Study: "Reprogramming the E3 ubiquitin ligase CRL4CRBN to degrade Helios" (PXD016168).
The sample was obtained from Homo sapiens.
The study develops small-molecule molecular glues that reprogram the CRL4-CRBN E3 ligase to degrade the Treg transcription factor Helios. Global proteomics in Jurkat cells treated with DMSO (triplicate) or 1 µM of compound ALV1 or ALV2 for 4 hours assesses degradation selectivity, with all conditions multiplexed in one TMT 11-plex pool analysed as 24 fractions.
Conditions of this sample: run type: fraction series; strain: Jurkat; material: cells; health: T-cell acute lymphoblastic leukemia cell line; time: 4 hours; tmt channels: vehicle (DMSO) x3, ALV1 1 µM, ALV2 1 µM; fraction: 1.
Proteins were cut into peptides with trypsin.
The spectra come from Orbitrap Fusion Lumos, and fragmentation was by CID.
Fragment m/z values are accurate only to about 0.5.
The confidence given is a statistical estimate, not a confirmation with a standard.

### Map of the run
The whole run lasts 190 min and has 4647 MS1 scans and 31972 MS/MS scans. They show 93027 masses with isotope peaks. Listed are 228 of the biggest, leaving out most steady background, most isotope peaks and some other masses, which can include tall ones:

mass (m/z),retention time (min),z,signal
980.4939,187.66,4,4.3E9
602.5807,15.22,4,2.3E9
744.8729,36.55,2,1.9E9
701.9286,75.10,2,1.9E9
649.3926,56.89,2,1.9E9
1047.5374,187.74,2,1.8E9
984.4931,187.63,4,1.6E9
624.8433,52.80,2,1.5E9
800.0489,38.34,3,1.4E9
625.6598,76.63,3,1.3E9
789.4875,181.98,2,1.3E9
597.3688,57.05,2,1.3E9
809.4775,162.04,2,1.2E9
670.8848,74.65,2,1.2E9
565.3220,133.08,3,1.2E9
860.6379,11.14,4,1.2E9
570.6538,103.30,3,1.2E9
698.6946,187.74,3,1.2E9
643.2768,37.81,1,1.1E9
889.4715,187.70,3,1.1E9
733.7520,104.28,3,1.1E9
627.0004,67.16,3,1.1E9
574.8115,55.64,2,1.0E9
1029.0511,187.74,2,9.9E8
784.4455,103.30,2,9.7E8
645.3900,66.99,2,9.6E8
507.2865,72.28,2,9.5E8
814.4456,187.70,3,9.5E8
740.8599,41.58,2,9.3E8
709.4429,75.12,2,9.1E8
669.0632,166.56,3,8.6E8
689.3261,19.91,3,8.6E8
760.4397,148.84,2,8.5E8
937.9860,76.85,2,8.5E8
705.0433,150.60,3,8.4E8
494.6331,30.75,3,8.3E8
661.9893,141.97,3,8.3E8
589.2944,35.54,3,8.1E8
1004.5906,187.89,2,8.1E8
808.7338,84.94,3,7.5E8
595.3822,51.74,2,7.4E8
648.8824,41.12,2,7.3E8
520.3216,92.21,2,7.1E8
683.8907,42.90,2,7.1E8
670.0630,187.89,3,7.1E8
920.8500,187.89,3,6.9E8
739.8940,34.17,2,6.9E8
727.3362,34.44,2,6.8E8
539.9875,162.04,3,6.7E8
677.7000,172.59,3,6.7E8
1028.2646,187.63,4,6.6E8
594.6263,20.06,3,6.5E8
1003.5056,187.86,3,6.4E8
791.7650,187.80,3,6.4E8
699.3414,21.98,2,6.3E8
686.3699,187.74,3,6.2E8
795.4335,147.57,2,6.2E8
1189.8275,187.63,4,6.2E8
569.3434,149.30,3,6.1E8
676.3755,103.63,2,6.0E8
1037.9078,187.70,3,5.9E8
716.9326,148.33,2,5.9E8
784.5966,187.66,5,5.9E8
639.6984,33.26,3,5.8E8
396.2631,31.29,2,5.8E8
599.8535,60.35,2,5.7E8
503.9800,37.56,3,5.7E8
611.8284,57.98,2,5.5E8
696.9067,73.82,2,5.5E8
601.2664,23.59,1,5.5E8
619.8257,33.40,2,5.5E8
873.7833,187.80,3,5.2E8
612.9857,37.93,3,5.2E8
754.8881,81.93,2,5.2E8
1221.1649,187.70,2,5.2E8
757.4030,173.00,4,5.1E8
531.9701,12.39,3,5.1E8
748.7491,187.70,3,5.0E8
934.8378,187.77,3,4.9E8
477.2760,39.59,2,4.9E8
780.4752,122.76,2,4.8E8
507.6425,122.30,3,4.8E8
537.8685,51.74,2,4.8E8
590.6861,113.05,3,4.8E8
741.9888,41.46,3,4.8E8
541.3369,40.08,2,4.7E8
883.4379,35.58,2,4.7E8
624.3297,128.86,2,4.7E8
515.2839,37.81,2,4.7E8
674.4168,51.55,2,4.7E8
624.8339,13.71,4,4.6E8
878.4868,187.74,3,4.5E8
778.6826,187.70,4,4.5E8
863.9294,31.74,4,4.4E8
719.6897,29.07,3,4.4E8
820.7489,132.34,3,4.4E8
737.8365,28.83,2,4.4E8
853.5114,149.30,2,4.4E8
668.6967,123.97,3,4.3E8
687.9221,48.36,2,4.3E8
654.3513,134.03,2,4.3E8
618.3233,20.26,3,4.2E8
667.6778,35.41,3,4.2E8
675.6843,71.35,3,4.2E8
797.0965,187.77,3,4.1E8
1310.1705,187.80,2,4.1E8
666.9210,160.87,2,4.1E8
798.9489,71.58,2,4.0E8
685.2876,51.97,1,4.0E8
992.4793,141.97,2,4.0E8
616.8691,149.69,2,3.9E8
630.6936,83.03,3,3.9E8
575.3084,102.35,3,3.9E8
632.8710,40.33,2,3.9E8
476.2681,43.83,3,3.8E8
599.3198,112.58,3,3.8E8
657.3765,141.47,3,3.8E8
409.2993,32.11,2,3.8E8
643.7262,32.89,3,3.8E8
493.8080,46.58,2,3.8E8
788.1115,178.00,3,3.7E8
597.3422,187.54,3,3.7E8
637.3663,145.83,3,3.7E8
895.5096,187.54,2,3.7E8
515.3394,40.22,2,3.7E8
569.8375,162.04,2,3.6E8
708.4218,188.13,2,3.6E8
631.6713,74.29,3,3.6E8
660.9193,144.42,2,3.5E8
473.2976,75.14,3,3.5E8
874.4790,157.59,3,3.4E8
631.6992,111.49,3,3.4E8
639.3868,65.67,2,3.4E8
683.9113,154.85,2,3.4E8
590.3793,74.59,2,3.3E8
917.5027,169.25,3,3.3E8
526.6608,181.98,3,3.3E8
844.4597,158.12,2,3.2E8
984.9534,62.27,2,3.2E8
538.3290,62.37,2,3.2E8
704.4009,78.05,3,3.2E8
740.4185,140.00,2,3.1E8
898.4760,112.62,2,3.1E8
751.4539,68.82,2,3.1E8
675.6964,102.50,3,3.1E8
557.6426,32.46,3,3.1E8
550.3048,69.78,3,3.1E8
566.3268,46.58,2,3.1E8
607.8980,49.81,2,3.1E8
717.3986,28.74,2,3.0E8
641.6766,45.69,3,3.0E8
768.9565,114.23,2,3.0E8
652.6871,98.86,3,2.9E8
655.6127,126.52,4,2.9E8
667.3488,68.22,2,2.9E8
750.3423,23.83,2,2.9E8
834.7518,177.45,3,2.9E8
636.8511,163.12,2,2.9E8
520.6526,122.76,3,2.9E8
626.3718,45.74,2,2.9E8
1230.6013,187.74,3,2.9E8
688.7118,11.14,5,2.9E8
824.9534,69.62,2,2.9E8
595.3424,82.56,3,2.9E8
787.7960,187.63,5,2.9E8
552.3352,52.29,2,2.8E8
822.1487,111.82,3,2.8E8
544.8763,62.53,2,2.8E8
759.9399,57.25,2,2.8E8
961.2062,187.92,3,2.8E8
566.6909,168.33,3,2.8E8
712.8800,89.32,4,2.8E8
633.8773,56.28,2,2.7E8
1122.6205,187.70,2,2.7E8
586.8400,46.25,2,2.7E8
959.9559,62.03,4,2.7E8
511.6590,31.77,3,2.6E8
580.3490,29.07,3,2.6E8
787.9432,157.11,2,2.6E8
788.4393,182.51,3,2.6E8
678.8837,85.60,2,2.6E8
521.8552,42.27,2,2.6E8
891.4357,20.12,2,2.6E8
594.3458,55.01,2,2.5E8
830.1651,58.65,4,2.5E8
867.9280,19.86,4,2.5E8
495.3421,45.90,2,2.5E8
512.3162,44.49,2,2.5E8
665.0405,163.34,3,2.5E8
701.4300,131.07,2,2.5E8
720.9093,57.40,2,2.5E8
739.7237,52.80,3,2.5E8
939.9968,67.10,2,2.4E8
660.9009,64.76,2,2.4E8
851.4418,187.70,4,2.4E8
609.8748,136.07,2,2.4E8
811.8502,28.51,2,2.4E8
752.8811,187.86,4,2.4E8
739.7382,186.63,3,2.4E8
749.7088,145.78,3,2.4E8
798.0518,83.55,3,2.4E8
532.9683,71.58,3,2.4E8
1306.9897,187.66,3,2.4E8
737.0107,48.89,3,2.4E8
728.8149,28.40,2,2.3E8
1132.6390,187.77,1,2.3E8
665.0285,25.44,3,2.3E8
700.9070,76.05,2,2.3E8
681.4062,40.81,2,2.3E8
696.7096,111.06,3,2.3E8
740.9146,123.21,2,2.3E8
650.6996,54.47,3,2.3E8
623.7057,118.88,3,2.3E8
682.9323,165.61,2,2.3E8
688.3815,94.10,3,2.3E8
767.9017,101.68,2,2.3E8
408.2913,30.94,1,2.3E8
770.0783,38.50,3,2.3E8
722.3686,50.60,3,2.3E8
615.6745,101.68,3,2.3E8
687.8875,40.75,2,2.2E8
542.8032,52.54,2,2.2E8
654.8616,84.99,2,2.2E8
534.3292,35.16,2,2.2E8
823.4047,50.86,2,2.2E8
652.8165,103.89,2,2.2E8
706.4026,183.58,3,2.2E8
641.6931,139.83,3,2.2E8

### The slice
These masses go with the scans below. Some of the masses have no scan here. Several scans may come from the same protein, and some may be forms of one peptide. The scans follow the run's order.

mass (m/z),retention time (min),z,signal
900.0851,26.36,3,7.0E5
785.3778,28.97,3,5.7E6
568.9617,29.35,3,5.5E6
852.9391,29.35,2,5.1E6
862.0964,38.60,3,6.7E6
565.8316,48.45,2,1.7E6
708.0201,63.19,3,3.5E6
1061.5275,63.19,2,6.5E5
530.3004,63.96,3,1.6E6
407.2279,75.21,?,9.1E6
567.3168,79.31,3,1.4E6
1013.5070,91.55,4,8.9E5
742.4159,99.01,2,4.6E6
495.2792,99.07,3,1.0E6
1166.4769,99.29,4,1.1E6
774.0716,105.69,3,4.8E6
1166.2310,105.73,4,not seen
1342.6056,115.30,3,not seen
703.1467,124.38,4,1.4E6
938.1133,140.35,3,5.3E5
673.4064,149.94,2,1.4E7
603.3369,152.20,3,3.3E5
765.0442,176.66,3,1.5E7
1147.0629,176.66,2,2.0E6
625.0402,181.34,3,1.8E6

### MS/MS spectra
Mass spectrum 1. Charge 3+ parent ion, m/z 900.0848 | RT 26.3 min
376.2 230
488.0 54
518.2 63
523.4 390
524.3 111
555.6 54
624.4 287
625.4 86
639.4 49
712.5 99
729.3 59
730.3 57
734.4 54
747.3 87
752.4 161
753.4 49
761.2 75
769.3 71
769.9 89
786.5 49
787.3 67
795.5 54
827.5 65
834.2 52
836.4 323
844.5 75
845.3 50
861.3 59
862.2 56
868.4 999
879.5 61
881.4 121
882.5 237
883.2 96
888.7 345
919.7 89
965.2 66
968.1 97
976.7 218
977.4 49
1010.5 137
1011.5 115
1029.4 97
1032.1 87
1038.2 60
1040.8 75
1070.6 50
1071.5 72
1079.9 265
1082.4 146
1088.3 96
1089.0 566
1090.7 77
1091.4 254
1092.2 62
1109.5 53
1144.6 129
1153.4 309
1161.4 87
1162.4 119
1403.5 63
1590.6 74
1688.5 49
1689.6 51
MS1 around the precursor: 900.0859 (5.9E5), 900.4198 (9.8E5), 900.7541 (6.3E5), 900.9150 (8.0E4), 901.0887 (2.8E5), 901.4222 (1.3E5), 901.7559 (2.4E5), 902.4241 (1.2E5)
Possible identities:
1. NSSTQTQNGNENQGEVEEQTFK(+229.16), secure, 99%
Source protein: A-kinase anchor protein 9 (AKAP9, Q99996)
Ions assigned: 376.2 = y1, 518.2 = b5, 523.4 = y2, 524.3 = y2 isotope, 624.4 = y3, 625.4 = y3 isotope, 712.5 = y10++, 729.3 = b7-H2O, 734.4 = y4-H2O, 747.3 = b7, 752.4 = y4, 753.4 = y4 isotope, 769.3 = y11++, 786.5 = b15-H2O++, 795.5 = b15++, 861.3 = b8, 881.4 = y5, 919.7 = y14++, 976.7 = y15++, 1010.5 = y6, 1029.4 = b19-H2O++ or b19-NH3++, 1038.2 = b19++, 1079.9 = b20-H2O++ or b20-NH3++, 1089.0 = b20++, 1091.4 = y17++, 1109.5 = y7, 1153.4 = b21-H2O++, 1161.4 = b11, 1162.4 = b21++, 1403.5 = b13

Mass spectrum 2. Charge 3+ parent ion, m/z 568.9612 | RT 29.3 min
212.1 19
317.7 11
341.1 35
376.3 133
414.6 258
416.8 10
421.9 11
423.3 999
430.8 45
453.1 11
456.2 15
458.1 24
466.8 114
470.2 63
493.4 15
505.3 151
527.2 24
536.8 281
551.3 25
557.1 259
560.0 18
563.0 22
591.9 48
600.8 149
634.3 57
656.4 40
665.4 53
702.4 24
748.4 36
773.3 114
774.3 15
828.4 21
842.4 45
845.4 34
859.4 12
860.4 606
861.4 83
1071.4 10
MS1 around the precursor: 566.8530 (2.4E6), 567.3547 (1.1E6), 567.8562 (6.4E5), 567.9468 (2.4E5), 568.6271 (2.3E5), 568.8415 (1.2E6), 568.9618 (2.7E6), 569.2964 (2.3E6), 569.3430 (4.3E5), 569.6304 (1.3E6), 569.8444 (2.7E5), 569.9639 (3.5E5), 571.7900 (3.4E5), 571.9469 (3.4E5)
Possible identities:
1. (+229.16)-LDEDASPNEEK(+229.16), secure, 99%
Source protein: Kinesin light chain 2 (KLC2, Q9H0B6)
Ions assigned: 376.3 = y1, 414.6 = y5-NH3++ or y5-H2O++, 423.3 = y5++, 430.8 = b6++, 466.8 = y6++, 470.2 = b7-H2O++, 505.3 = y2, 527.2 = b8-H2O++, 563.0 = prec-H2O+++, 591.9 = b9-H2O++, 600.8 = b9++, 634.3 = y3, 656.4 = b10-H2O++, 665.4 = b10++, 702.4 = b4, 748.4 = y4, 773.3 = b5, 774.3 = b5 isotope, 828.4 = y5-NH3, 842.4 = b6-H2O, 845.4 = y5, 860.4 = b6, 861.4 = b6 isotope

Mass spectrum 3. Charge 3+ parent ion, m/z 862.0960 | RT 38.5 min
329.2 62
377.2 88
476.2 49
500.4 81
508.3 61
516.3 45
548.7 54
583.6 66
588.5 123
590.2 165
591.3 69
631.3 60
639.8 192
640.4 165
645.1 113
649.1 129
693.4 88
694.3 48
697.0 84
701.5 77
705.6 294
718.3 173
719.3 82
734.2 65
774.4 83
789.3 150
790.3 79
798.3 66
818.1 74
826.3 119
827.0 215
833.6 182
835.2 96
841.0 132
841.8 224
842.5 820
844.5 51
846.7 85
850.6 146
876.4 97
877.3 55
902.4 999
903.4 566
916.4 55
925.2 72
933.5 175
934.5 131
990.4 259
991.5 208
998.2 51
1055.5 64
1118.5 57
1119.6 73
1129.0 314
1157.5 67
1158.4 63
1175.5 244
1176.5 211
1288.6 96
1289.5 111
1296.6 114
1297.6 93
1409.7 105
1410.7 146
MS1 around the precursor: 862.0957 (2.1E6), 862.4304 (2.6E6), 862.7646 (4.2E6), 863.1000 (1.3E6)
Possible identities:
1. (+229.16)-SQASGNQPPSILGQGGSAQNM(+15.99)GPR, secure, 99%
Source protein: Nuclear receptor coactivator 5 (NCOA5, Q9HCD5)
Ions assigned: 329.2 = y3, 476.2 = y4, 500.4 = b8++, 516.3 = b3, 588.5 = y12++, 590.2 = y5, 591.3 = y5 isotope, 645.1 = y13++, 701.5 = y14++, 705.6 = b12++, 718.3 = y6, 719.3 = y6 isotope, 774.4 = b6, 789.3 = y7, 790.3 = y7 isotope, 798.3 = b14++, 826.3 = b15++, 841.8 = y17++, 876.4 = y8, 877.3 = y8 isotope, 902.4 = b7, 903.4 = b7 isotope, 916.4 = y9-NH3, 933.5 = y9, 934.5 = y9 isotope, 990.4 = y10, 998.2 = b19++, 1055.5 = b20++, 1118.5 = y11, 1119.6 = b21-H2O++, 1129.0 = b21++, 1175.5 = y12, 1176.5 = y12 isotope, 1288.6 = y13, 1296.6 = b11, 1297.6 = b11 isotope, 1409.7 = b12

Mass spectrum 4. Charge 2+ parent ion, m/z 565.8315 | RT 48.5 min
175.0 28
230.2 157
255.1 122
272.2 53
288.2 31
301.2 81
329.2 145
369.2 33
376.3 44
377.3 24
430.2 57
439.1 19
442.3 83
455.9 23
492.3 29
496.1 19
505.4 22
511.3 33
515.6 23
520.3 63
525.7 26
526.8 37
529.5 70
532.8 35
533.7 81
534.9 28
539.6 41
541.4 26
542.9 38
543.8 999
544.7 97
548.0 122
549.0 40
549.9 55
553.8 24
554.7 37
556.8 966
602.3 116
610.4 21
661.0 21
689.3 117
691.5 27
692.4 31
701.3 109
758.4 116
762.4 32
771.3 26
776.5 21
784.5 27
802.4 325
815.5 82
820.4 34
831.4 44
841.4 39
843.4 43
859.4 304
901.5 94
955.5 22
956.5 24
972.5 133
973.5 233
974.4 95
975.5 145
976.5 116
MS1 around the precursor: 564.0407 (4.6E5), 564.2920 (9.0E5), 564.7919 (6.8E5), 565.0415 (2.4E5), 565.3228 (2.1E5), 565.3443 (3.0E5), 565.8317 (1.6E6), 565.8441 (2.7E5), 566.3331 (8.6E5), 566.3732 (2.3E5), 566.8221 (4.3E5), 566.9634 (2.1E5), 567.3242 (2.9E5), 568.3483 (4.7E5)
Possible identities:
1. (+229.16)-VLC(+57.02)VGTPR, secure, 99%
Source protein: rRNA N(6)-adenosine-methyltransferase ZCCHC4 (ZCCHC4, Q9H5U6)
Ions assigned: 175.0 = y1, 255.1 = y2-NH3, 272.2 = y2, 301.2 = a1, 329.2 = b1, 430.2 = y4, 442.3 = b2, 511.3 = y5-H2O, 556.8 = prec-H2O++, 602.3 = b3, 689.3 = y6, 701.3 = b4, 758.4 = b5, 802.4 = y7, 831.4 = a6, 841.4 = b6-H2O, 859.4 = b6, 956.5 = b7

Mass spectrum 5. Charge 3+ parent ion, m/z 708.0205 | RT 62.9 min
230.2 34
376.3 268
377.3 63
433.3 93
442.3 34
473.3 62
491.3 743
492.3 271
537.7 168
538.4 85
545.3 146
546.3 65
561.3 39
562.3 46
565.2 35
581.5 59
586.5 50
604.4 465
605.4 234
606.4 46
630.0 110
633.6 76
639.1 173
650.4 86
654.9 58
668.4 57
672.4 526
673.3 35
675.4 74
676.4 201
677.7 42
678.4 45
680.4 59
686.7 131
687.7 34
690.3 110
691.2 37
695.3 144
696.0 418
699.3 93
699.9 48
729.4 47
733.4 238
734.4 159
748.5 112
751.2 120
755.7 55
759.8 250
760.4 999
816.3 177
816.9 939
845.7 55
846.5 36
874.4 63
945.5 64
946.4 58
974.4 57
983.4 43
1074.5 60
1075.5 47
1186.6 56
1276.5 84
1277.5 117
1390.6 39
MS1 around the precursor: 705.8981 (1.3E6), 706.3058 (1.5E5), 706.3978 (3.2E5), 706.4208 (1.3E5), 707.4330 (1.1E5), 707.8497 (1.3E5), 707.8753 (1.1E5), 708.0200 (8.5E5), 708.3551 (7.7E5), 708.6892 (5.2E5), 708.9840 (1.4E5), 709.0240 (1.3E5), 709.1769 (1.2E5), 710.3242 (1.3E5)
Possible identities:
1. (+229.16)-ADEPSSEESDLEIDK(+229.16), secure, 99%
Source protein: Putative protein FAM10A4 (ST13P4, Q8IZP2) (or a close relative)
Ions assigned: 376.3 = y1, 377.3 = y1 isotope, 491.3 = y2, 492.3 = y2 isotope, 537.7 = b8++, 545.3 = b3, 546.3 = b3 isotope, 586.5 = y3-H2O, 604.4 = y3, 605.4 = y3 isotope, 630.0 = b10-H2O++, 639.1 = b10++, 695.3 = b11++, 729.4 = b5, 733.4 = y4, 759.8 = b12++, 816.3 = b13++ or b6, 945.5 = b7, 1074.5 = b8, 1075.5 = b8 isotope, 1276.5 = b10

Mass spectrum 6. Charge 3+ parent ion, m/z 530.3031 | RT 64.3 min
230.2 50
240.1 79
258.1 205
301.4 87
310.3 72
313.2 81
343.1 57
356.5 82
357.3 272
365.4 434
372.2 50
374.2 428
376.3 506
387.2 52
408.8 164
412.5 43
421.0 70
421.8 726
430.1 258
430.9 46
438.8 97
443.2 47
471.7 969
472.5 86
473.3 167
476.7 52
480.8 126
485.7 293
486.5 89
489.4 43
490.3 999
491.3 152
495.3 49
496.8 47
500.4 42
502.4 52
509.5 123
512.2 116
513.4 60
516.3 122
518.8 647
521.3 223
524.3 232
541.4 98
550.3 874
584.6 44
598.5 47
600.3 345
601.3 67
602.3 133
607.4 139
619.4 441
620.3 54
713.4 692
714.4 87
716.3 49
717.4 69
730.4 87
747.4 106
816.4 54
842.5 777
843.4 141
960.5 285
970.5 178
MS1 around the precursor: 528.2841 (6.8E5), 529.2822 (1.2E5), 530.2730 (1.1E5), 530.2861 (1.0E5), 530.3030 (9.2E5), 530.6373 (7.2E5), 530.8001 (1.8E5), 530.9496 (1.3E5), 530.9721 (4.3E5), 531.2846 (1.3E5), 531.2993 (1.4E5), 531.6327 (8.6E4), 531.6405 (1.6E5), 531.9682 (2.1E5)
Possible identities:
1. (+229.16)-LQELEQENK(+229.16), secure, 99%
Source protein: A-kinase anchor protein 9 (AKAP9, Q99996)
Ions assigned: 310.3 = y3++, 357.3 = b4++, 374.2 = y4++, 376.3 = y1, 421.8 = b5++, 438.8 = y5++, 443.2 = a2, 473.3 = y2-NH3, 476.7 = b6-H2O++, 485.7 = b6++, 490.3 = y2, 491.3 = y2 isotope, 495.3 = y6++, 524.3 = prec-H2O+++, 541.4 = b7-H2O++, 550.3 = b7++, 598.5 = b8-H2O++, 600.3 = b3, 602.3 = y3-NH3, 607.4 = b8++, 619.4 = y3, 620.3 = y3 isotope, 713.4 = b4, 714.4 = b4 isotope, 730.4 = y4-NH3, 747.4 = y4, 842.5 = b5, 843.4 = b5 isotope, 970.5 = b6

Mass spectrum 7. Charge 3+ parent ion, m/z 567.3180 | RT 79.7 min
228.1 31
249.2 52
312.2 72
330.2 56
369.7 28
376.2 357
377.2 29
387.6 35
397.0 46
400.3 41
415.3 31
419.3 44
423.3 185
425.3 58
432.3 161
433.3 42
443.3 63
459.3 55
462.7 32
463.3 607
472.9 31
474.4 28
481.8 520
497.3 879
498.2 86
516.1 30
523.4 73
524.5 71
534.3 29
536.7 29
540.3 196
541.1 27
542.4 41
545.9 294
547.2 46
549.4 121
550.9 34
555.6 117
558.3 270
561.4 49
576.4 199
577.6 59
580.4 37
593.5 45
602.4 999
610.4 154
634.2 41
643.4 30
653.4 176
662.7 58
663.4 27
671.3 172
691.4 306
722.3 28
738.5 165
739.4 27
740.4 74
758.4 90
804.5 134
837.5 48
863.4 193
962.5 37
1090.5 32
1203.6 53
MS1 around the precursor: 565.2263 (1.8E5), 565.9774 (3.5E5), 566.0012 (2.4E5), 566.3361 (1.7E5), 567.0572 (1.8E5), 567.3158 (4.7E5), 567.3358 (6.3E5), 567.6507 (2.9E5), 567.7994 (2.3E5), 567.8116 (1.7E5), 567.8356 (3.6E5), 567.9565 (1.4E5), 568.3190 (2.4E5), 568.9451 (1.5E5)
Possible identities:
1. (+229.16)-FADQTAVQLPPQR, secure, 99%
Source protein: Glutathione S-transferase C-terminal domain-containing protein (GSTCD, Q8NEC7)
Ions assigned: 249.2 = y4++, 369.7 = y6++, 400.3 = y3, 419.3 = y7++, 423.3 = b6-H2O++, 432.3 = b6++, 481.8 = b7++, 497.3 = y4, 498.2 = y4 isotope, 545.9 = b8++, 602.4 = b9++, 610.4 = y5, 653.4 = y12-H2O++, 663.4 = a4, 691.4 = b4, 738.5 = y6, 739.4 = y6 isotope, 837.5 = y7, 863.4 = b6, 962.5 = b7, 1090.5 = b8, 1203.6 = b9

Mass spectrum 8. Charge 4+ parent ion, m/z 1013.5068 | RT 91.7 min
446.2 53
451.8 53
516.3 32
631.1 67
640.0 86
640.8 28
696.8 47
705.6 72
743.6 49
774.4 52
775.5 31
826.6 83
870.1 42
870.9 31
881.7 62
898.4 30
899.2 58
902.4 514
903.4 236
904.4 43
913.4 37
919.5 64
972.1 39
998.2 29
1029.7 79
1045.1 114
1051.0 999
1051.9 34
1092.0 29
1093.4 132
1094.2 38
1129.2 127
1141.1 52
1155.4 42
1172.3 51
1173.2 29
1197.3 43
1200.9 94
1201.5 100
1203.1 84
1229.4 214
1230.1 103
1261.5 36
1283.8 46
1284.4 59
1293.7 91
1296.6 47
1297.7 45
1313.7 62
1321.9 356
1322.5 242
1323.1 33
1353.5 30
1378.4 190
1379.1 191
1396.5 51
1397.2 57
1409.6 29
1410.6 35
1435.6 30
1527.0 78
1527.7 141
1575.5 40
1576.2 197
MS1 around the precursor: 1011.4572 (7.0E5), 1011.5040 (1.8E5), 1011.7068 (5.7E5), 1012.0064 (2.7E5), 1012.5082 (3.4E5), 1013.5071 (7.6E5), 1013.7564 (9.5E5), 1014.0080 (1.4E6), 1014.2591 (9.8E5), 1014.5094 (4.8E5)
Relative to scan 3, this peptide measures about 1466.73 Da heavier. Shared peaks include scan 3's b3, b6, b7, b11, b12, b15++ and b19++. Moved by the same mass, divided by the ion's charge: scan 3's y12++ to 1321.9 (y27++ here), y13++ to 1378.4 (y28++ here), y17++ to 1575.5 (y32++ here).
Possible identities:
1. (+229.16)-SQASGNQPPSILGQGGSAQNM(+15.99)GPRPGAPSQGLFGQPSSR, probable, 90%
Source protein: Nuclear receptor coactivator 5 (NCOA5, Q9HCD5)
Ions assigned: 516.3 = b3, 774.4 = b6, 775.5 = b6 isotope, 826.6 = b15++, 870.1 = y17++, 902.4 = b7, 903.4 = b7 isotope, 972.1 = y19++, 998.2 = b19++, 1051.0 = y32+++, 1093.4 = y21++ or y33+++, 1172.3 = y23++, 1200.9 = y24++, 1203.1 = y37+++, 1229.4 = y25++, 1283.8 = b24++, 1296.6 = b11, 1297.7 = b11 isotope, 1313.7 = y13-H2O, 1321.9 = y27++, 1378.4 = y28++, 1409.6 = b12, 1527.0 = y31++, 1575.5 = y32++

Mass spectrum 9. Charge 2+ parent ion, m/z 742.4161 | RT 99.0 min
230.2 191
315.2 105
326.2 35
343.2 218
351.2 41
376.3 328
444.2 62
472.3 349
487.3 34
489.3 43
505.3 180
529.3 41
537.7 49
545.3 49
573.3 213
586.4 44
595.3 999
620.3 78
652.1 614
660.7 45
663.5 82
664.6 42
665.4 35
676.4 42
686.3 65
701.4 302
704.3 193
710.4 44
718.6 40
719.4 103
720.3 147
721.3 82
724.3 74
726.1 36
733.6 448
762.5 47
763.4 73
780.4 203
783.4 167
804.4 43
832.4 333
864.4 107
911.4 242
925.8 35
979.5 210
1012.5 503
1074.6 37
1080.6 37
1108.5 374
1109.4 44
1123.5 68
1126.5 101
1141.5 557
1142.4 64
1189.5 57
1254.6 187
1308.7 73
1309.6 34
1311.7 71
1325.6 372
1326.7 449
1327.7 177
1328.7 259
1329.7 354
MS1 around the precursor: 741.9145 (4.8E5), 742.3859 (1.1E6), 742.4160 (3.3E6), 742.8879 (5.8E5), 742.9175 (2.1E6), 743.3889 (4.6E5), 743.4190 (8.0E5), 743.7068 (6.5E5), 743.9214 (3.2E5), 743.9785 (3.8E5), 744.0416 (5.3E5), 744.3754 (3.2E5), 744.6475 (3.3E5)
Possible identities:
1. (+229.16)-IETMQFEK(+229.16), secure, 99%
Source protein: A-kinase anchor protein 9 (AKAP9, Q99996)
Ions assigned: 315.2 = a1, 343.2 = b1, 376.3 = y1, 444.2 = a2, 472.3 = b2, 487.3 = y2-H2O, 505.3 = y2, 545.3 = a3, 573.3 = b3, 676.4 = a4, 686.3 = b4-H2O, 704.3 = b4, 733.6 = prec-H2O++, 762.5 = y4-H2O, 763.4 = y4-NH3, 780.4 = y4, 804.4 = a5, 832.4 = b5, 911.4 = y5, 979.5 = b6, 1012.5 = y6, 1080.6 = a7, 1108.5 = b7, 1109.4 = b7 isotope, 1123.5 = y7-H2O, 1141.5 = y7, 1142.4 = y7 isotope

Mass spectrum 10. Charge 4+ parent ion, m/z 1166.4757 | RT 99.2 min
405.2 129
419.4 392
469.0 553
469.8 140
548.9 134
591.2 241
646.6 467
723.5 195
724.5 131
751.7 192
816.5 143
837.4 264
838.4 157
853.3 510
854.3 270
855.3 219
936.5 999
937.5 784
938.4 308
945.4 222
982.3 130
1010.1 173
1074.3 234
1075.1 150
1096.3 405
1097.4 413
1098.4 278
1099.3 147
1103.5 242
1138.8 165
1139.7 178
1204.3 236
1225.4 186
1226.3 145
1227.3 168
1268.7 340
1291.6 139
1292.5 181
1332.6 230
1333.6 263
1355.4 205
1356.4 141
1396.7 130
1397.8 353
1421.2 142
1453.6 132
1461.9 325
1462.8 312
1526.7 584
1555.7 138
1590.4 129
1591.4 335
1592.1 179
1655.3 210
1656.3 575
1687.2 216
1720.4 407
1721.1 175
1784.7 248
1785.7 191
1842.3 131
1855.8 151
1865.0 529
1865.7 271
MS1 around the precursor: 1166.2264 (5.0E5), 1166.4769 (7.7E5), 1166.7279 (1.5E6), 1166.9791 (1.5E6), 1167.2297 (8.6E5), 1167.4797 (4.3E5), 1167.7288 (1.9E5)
Possible identities:
1. (+229.16)-HSGLVN(+0.98)VPEEPIEEEEEEEEEEEEEEEEDQDM(+15.99)DADDR, favoured, 75%
Source protein: Nuclear cap-binding protein subunit 3 (NCBP3, Q53F19), if the peptide is right
Ions assigned: 405.2 = y3, 548.9 = y9++, 591.2 = y5, 646.6 = b10++, 723.5 = b5, 816.5 = b13++, 853.3 = y7, 854.3 = y7 isotope, 945.4 = b15++, 1010.1 = b16++, 1096.3 = y9, 1138.8 = b18++, 1225.4 = y10, 1226.3 = y10 isotope, 1292.5 = b10, 1332.6 = b21++, 1461.9 = b23++, 1526.7 = b24++, 1655.3 = b26++, 1784.7 = b28++, 1842.3 = b29++

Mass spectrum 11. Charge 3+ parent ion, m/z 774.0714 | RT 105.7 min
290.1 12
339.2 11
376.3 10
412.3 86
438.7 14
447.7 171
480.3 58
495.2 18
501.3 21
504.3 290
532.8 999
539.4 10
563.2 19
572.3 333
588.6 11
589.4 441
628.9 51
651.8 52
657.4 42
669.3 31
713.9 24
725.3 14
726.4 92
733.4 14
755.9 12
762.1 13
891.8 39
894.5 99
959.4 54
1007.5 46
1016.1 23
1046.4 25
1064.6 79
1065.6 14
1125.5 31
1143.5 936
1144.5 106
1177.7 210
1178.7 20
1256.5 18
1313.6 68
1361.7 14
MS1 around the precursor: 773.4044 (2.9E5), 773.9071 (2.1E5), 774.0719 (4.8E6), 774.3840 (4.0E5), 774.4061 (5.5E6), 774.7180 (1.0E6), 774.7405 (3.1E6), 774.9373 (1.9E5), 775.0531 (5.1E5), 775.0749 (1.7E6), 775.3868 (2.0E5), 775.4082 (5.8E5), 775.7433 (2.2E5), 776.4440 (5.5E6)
Possible identities:
1. (+229.16)-AEAPAGPALGLPSPEAESGVDR, secure, 99%
Source protein: Nuclear cap-binding protein subunit 3 (NCBP3, Q53F19)
Ions assigned: 290.1 = y2, 412.3 = b2-H2O, 447.7 = b8++, 480.3 = y9++, 501.3 = b3, 504.3 = b9++, 532.8 = b10++, 572.3 = y11++, 589.4 = b11++, 657.4 = y13++, 669.3 = b5, 713.9 = y14++, 726.4 = b6, 894.5 = b8, 959.4 = y9, 1007.5 = b9, 1016.1 = b20++, 1046.4 = y10, 1064.6 = b10, 1065.6 = b10 isotope, 1125.5 = y11-H2O, 1143.5 = y11, 1144.5 = y11 isotope, 1177.7 = b11, 1178.7 = b11 isotope, 1256.5 = y12, 1313.6 = y13, 1361.7 = b13

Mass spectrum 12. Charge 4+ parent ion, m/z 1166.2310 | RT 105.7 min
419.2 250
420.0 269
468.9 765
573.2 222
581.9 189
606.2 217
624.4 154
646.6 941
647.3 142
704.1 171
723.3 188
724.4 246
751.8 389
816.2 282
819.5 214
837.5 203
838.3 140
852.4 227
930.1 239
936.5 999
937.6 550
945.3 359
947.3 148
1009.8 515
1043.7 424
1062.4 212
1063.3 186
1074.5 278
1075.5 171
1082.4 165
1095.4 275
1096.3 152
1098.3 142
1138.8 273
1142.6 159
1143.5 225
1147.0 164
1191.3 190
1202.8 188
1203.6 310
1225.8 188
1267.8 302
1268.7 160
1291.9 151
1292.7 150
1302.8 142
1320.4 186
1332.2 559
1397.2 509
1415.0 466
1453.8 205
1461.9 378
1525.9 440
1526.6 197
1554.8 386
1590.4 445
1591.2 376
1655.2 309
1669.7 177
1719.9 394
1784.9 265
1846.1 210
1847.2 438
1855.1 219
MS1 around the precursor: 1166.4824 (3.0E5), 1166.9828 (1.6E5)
Possible identities:
1. (+229.16)-HSGLVNVPEEPIEEEEEEEEEEEEEEEEDQDM(+15.99)DADDR, secure, 99%
Source protein: Nuclear cap-binding protein subunit 3 (NCBP3, Q53F19)
Ions assigned: 419.2 = b6++, 468.9 = b7++, 573.2 = y5-H2O, 581.9 = b9++, 606.2 = b4-H2O, 624.4 = b4, 646.6 = b10++, 723.3 = b5, 751.8 = b12++, 816.2 = b13++, 819.5 = b6-H2O, 837.5 = b6, 936.5 = b7, 937.6 = b7 isotope, 945.3 = b15++, 1009.8 = b16++, 1138.8 = b18++, 1203.6 = b19++, 1267.8 = b20++, 1291.9 = b10, 1332.2 = b21++, 1525.9 = b24++, 1590.4 = b25++, 1655.2 = b26++

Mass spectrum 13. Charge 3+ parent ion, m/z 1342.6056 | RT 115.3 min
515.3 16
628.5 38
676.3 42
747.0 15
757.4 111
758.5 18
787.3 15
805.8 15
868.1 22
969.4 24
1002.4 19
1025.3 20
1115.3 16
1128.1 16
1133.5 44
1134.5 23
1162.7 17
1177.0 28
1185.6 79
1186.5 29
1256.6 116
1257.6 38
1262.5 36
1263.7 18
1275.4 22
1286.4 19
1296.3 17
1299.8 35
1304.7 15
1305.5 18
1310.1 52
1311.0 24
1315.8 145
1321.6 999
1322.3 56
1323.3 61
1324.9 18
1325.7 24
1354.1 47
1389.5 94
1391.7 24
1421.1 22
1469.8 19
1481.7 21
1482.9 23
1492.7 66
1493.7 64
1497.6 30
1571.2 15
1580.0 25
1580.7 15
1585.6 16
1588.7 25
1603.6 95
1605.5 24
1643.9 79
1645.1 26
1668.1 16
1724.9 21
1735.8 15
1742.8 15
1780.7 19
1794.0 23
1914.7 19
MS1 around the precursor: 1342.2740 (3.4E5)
Possible identities:
1. (+229.16)-EGVIEPDTDAPQEM(+15.99)GDENAEITEEMMDQANDK(+229.16), uncertain, 45%
2. (+229.16)-EGVIEPDTDAPQEM(+15.99)GDENAEITEEVM(+31.99)DQANDK(+229.16), outside chance, 30%
Source protein: Hsc70-interacting protein (ST13, P50502), if the peptide is right
Ions assigned under the best match: 515.3 = b3, 628.5 = b4, 676.3 = y4, 757.4 = b5, 758.5 = b5 isotope, 969.4 = b7, 1185.6 = b9, 1186.5 = b9 isotope, 1256.6 = b10, 1257.6 = b10 isotope, 1325.7 = a11, 1421.1 = y23++, 1481.7 = b12

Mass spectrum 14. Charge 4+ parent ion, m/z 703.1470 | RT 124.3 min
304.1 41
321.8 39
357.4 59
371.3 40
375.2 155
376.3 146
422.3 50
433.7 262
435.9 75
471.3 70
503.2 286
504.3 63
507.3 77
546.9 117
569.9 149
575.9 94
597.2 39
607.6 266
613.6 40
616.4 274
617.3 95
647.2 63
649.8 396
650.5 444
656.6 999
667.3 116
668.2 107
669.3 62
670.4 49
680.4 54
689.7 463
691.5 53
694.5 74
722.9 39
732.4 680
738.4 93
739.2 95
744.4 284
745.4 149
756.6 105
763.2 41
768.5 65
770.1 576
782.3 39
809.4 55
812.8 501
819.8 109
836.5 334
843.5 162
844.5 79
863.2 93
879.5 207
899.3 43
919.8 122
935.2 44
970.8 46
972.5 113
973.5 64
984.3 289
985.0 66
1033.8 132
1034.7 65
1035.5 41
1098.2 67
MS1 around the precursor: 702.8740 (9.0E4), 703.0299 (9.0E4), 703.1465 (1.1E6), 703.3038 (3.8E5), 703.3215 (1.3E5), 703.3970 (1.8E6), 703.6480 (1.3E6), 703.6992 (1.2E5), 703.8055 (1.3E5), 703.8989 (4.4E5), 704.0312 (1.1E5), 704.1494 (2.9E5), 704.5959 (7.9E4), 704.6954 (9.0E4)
Possible identities:
1. (+229.16)-HFGAVEAK(+229.16)PELSLEVQLQAER, secure, 99%
Source protein: A-kinase anchor protein 9 (AKAP9, Q99996)
Ions assigned: 304.1 = y2, 321.8 = b4++, 371.3 = b5++, 375.2 = y3, 422.3 = y7++, 435.9 = b6++, 471.3 = b7++, 503.2 = y4, 504.3 = y4 isotope, 546.9 = b11+++, 575.9 = b12+++, 616.4 = y5, 617.3 = y5 isotope, 649.8 = b8++, 656.6 = b14+++, 689.7 = b15+++, 732.4 = b16+++, 744.4 = y6, 745.4 = y6 isotope, 756.6 = y13++, 763.2 = b10++, 770.1 = b17+++, 812.8 = b18+++, 819.8 = b11++, 836.5 = b19+++, 843.5 = y7, 844.5 = y7 isotope, 863.2 = b12++, 879.5 = b20+++, 919.8 = b13++, 935.2 = y14++, 972.5 = y8, 973.5 = y8 isotope, 984.3 = b14++, 1033.8 = b15++

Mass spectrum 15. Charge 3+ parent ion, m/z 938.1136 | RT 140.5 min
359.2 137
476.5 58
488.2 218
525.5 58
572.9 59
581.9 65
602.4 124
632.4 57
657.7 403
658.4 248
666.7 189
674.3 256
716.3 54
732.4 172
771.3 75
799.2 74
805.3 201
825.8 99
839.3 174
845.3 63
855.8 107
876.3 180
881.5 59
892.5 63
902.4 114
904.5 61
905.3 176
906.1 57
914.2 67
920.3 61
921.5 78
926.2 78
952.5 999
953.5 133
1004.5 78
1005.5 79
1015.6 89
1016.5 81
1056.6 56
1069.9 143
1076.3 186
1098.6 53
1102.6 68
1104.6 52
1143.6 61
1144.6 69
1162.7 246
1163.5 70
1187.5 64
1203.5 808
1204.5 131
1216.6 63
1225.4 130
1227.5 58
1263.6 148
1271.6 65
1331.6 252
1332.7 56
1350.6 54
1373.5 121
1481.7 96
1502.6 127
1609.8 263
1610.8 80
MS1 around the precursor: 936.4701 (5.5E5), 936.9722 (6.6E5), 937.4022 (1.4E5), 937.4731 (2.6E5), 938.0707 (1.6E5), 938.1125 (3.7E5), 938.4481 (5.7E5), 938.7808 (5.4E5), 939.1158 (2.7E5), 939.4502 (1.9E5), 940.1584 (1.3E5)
Possible identities:
1. (+229.16)-EESTYLPLTSMQPTEAMGEEPSR, secure, 99%
Source protein: Intercellular adhesion molecule 3 (ICAM3, P32942)
Ions assigned: 359.2 = y3 or b1, 488.2 = y4 or b2, 602.4 = y11++, 657.7 = y12-H2O++ or y12-NH3++, 658.4 = b4-H2O, 666.7 = y12++, 674.3 = y6, 805.3 = y7, 825.8 = y15++, 839.3 = b5, 876.3 = y8, 904.5 = b14++, 952.5 = b6, 953.5 = b6 isotope, 1004.5 = b16++, 1005.5 = y9, 1069.9 = b17++, 1098.6 = b18++, 1144.6 = b8-H2O, 1203.5 = y11, 1204.5 = y11 isotope, 1263.6 = b9, 1331.6 = y12, 1350.6 = b10, 1481.7 = b11, 1609.8 = b12, 1610.8 = b12 isotope

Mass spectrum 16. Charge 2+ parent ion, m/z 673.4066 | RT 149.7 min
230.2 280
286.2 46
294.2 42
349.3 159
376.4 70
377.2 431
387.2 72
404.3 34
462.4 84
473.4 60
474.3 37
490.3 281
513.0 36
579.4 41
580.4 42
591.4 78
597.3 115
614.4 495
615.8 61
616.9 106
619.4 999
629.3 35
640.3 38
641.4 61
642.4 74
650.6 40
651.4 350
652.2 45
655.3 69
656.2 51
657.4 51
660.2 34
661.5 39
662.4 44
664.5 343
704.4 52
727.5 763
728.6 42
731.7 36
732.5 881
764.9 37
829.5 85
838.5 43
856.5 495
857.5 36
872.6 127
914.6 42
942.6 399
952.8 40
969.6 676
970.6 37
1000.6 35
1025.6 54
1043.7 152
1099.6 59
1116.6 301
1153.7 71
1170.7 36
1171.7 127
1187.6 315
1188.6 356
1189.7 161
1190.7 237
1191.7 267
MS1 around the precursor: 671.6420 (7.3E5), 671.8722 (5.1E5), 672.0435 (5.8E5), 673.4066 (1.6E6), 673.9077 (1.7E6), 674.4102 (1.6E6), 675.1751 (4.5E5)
Possible identities:
1. (+229.16)-FIELPLTQR, secure, 99%
Source protein: rRNA N(6)-adenosine-methyltransferase ZCCHC4 (ZCCHC4, Q9H5U6)
Ions assigned: 286.2 = y2-NH3, 349.3 = a1, 377.2 = b1, 387.2 = y3-NH3, 404.3 = y3, 462.4 = a2, 473.4 = b2-NH3, 490.3 = b2, 591.4 = a3, 597.3 = y5-NH3, 614.4 = y5, 619.4 = b3, 664.5 = prec-H2O++, 727.5 = y6, 728.6 = y6 isotope, 732.5 = b4, 829.5 = b5, 838.5 = y7-H2O, 856.5 = y7, 857.5 = y7 isotope, 914.6 = a6, 942.6 = b6, 969.6 = y8, 970.6 = y8 isotope, 1025.6 = b7-H2O, 1043.7 = b7, 1153.7 = b8-H2O, 1171.7 = b8

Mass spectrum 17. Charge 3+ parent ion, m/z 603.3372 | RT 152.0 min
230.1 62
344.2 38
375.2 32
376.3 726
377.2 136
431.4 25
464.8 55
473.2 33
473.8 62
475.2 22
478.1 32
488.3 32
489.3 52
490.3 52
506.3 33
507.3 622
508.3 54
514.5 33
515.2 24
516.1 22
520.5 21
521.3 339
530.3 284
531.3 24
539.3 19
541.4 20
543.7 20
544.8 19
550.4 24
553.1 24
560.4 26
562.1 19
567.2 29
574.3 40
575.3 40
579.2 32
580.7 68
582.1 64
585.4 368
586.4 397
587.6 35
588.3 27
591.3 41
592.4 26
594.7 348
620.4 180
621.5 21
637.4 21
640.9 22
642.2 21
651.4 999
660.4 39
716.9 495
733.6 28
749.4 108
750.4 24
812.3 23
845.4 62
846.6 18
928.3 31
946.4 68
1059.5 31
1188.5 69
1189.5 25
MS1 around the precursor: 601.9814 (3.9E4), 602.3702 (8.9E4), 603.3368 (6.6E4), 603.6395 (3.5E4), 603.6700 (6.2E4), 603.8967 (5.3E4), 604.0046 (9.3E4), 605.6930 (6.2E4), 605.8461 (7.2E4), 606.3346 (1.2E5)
Possible identities:
1. (+229.16)-M(+15.99)PELETLEIMK(+229.16), secure, 99%
Source protein: Pyruvate dehydrogenase phosphatase regulatory subunit, mitochondrial (PDPR, Q8NCN5)
Ions assigned: 375.2 = y4++, 376.3 = y1, 489.3 = y2-H2O, 490.3 = y2-NH3, 507.3 = y2, 508.3 = y2 isotope, 521.3 = b7-H2O++, 530.3 = b7++, 575.3 = a3, 594.7 = b8++, 620.4 = y3, 621.5 = y3 isotope, 651.4 = b9++, 716.9 = b10++ or y10++, 749.4 = y4, 750.4 = y4 isotope, 845.4 = b5, 946.4 = b6, 1059.5 = b7, 1188.5 = b8, 1189.5 = b8 isotope

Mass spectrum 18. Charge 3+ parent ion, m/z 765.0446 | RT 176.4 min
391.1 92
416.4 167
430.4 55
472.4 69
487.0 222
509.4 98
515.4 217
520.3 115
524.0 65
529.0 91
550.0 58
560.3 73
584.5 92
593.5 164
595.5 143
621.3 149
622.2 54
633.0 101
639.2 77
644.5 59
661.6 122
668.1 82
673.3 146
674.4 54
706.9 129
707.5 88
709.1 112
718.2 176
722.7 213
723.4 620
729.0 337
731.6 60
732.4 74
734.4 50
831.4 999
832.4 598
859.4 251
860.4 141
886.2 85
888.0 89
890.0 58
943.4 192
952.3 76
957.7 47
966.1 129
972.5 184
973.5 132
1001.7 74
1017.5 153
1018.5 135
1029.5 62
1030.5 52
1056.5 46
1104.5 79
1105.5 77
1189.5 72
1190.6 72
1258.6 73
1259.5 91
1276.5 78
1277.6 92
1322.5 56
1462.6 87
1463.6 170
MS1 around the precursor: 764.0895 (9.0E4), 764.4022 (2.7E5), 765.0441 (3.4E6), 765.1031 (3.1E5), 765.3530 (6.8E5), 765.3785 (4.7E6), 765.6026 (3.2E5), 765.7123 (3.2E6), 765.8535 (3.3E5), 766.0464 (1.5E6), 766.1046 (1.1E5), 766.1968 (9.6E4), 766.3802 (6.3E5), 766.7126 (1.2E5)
Possible identities:
1. (+229.16)-C(+57.02)GIIGEIGC(+57.02)SWPLTESER, secure, 99%
Source protein: N-acetyltaurine hydrolase (PTER, Q96BW5)
Ions assigned: 391.1 = y3, 416.4 = y7++, 487.0 = b7++, 509.4 = y8++, 515.4 = b8++, 520.3 = y4, 560.3 = b3, 595.5 = b9++, 621.3 = y5, 622.2 = y5 isotope, 633.0 = y10++, 661.6 = y11++, 673.3 = b4, 674.4 = b4 isotope, 718.2 = y12++, 722.7 = b11-H2O++, 734.4 = y6, 831.4 = y7, 832.4 = y7 isotope, 859.4 = b6, 860.4 = b6 isotope, 972.5 = b7, 973.5 = b7 isotope, 1017.5 = y8, 1029.5 = b8, 1104.5 = y9, 1189.5 = b9, 1258.6 = b10-H2O, 1276.5 = b10, 1462.6 = b11

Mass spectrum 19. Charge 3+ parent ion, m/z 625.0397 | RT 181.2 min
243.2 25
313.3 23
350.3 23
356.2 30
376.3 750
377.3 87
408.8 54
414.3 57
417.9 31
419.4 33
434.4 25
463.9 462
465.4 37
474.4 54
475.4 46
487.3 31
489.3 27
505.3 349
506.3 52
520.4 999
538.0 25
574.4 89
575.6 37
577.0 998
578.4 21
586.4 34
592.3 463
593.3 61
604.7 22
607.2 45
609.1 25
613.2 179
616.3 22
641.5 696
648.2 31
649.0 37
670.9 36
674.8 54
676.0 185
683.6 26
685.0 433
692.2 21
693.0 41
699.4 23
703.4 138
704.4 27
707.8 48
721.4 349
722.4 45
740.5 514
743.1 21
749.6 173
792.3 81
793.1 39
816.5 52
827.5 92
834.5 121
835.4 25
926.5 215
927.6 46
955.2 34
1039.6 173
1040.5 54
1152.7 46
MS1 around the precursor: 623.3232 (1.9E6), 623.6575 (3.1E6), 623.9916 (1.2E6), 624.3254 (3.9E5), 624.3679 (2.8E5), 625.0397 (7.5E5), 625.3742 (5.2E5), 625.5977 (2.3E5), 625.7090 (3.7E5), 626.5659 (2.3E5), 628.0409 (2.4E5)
Possible identities:
1. (+229.16)-NLELQVLLESEK(+229.16), secure, 99%
Source protein: A-kinase anchor protein 9 (AKAP9, Q99996)
Ions assigned: 376.3 = y1, 377.3 = y1 isotope, 463.9 = b6++, 474.4 = y6++, 487.3 = y2-H2O, 505.3 = y2, 506.3 = y2 isotope, 520.4 = b7++, 574.4 = y3-H2O, 575.6 = y3-H2O isotope, 577.0 = b8++, 586.4 = b3, 592.3 = y3, 593.3 = y3 isotope, 641.5 = b9++, 676.0 = b10-H2O++, 685.0 = b10++, 699.4 = b4, 703.4 = y4-H2O, 721.4 = y4, 722.4 = y4 isotope, 740.5 = b11-H2O++, 749.6 = b11++, 816.5 = y5-H2O, 827.5 = b5, 834.5 = y5, 835.4 = y5 isotope, 926.5 = b6, 927.6 = b6 isotope, 1039.6 = b7, 1040.5 = b7 isotope, 1152.7 = b8

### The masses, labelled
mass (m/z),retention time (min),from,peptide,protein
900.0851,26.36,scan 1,NSSTQTQNGNENQGEVEEQTFK(+229.16),AKAP9
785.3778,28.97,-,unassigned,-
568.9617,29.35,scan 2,(+229.16)-LDEDASPNEEK(+229.16),KLC2
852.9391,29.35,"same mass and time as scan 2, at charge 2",(+229.16)-LDEDASPNEEK(+229.16),KLC2
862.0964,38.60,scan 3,(+229.16)-SQASGNQPPSILGQGGSAQNM(+15.99)GPR,NCOA5
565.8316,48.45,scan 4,(+229.16)-VLC(+57.02)VGTPR,ZCCHC4
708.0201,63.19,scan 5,(+229.16)-ADEPSSEESDLEIDK(+229.16),ST13P4 (or a close relative)
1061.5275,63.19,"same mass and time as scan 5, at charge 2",(+229.16)-ADEPSSEESDLEIDK(+229.16),ST13P4 (or a close relative)
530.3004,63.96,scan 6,(+229.16)-LQELEQENK(+229.16),AKAP9
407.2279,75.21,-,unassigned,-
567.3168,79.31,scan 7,(+229.16)-FADQTAVQLPPQR,GSTCD
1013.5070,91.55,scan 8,(+229.16)-SQASGNQPPSILGQGGSAQNM(+15.99)GPRPGAPSQGLFGQPSSR,NCOA5
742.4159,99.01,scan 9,(+229.16)-IETMQFEK(+229.16),AKAP9
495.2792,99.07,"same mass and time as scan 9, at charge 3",(+229.16)-IETMQFEK(+229.16),AKAP9
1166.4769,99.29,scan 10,(+229.16)-HSGLVN(+0.98)VPEEPIEEEEEEEEEEEEEEEEDQDM(+15.99)DADDR (uncertain),"NCBP3, if the peptide is right"
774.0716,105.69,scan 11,(+229.16)-AEAPAGPALGLPSPEAESGVDR,NCBP3
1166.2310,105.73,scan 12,(+229.16)-HSGLVNVPEEPIEEEEEEEEEEEEEEEEDQDM(+15.99)DADDR,NCBP3
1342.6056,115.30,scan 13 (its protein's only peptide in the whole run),(+229.16)-EGVIEPDTDAPQEM(+15.99)GDENAEITEEMMDQANDK(+229.16) (only a guess),"ST13, if the peptide is right (rests on one peptide)"
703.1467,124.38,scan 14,(+229.16)-HFGAVEAK(+229.16)PELSLEVQLQAER,AKAP9
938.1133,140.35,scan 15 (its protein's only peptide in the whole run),(+229.16)-EESTYLPLTSMQPTEAMGEEPSR,ICAM3 (rests on one peptide)
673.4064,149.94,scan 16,(+229.16)-FIELPLTQR,ZCCHC4
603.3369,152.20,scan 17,(+229.16)-M(+15.99)PELETLEIMK(+229.16),PDPR
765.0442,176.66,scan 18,(+229.16)-C(+57.02)GIIGEIGC(+57.02)SWPLTESER,PTER
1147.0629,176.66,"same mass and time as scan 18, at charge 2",(+229.16)-C(+57.02)GIIGEIGC(+57.02)SWPLTESER,PTER
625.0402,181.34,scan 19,(+229.16)-NLELQVLLESEK(+229.16),AKAP9

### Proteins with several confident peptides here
- Scans 1, 6, 9, 14 and 19: 5 peptides of A-kinase anchor protein 9 (AKAP9, Q99996). These scans cover residues 678-685, 1680-1701, 2175-2195, 2244-2252 and 3295-3306 of its 3907 residues.
- Scans 3 and 8: 2 peptides of Nuclear receptor coactivator 5 (NCOA5, Q9HCD5). These scans cover residues 477-515 of its 579 residues.
- Scans 4 and 16: 2 peptides of rRNA N(6)-adenosine-methyltransferase ZCCHC4 (ZCCHC4, Q9H5U6). These scans cover residues 114-122 and 195-202 of its 513 residues.
- Scans 11 and 12: 2 peptides of Nuclear cap-binding protein subunit 3 (NCBP3, Q53F19). These scans cover residues 13-34 and 332-368 of its 620 residues. Scan 10 may belong here too.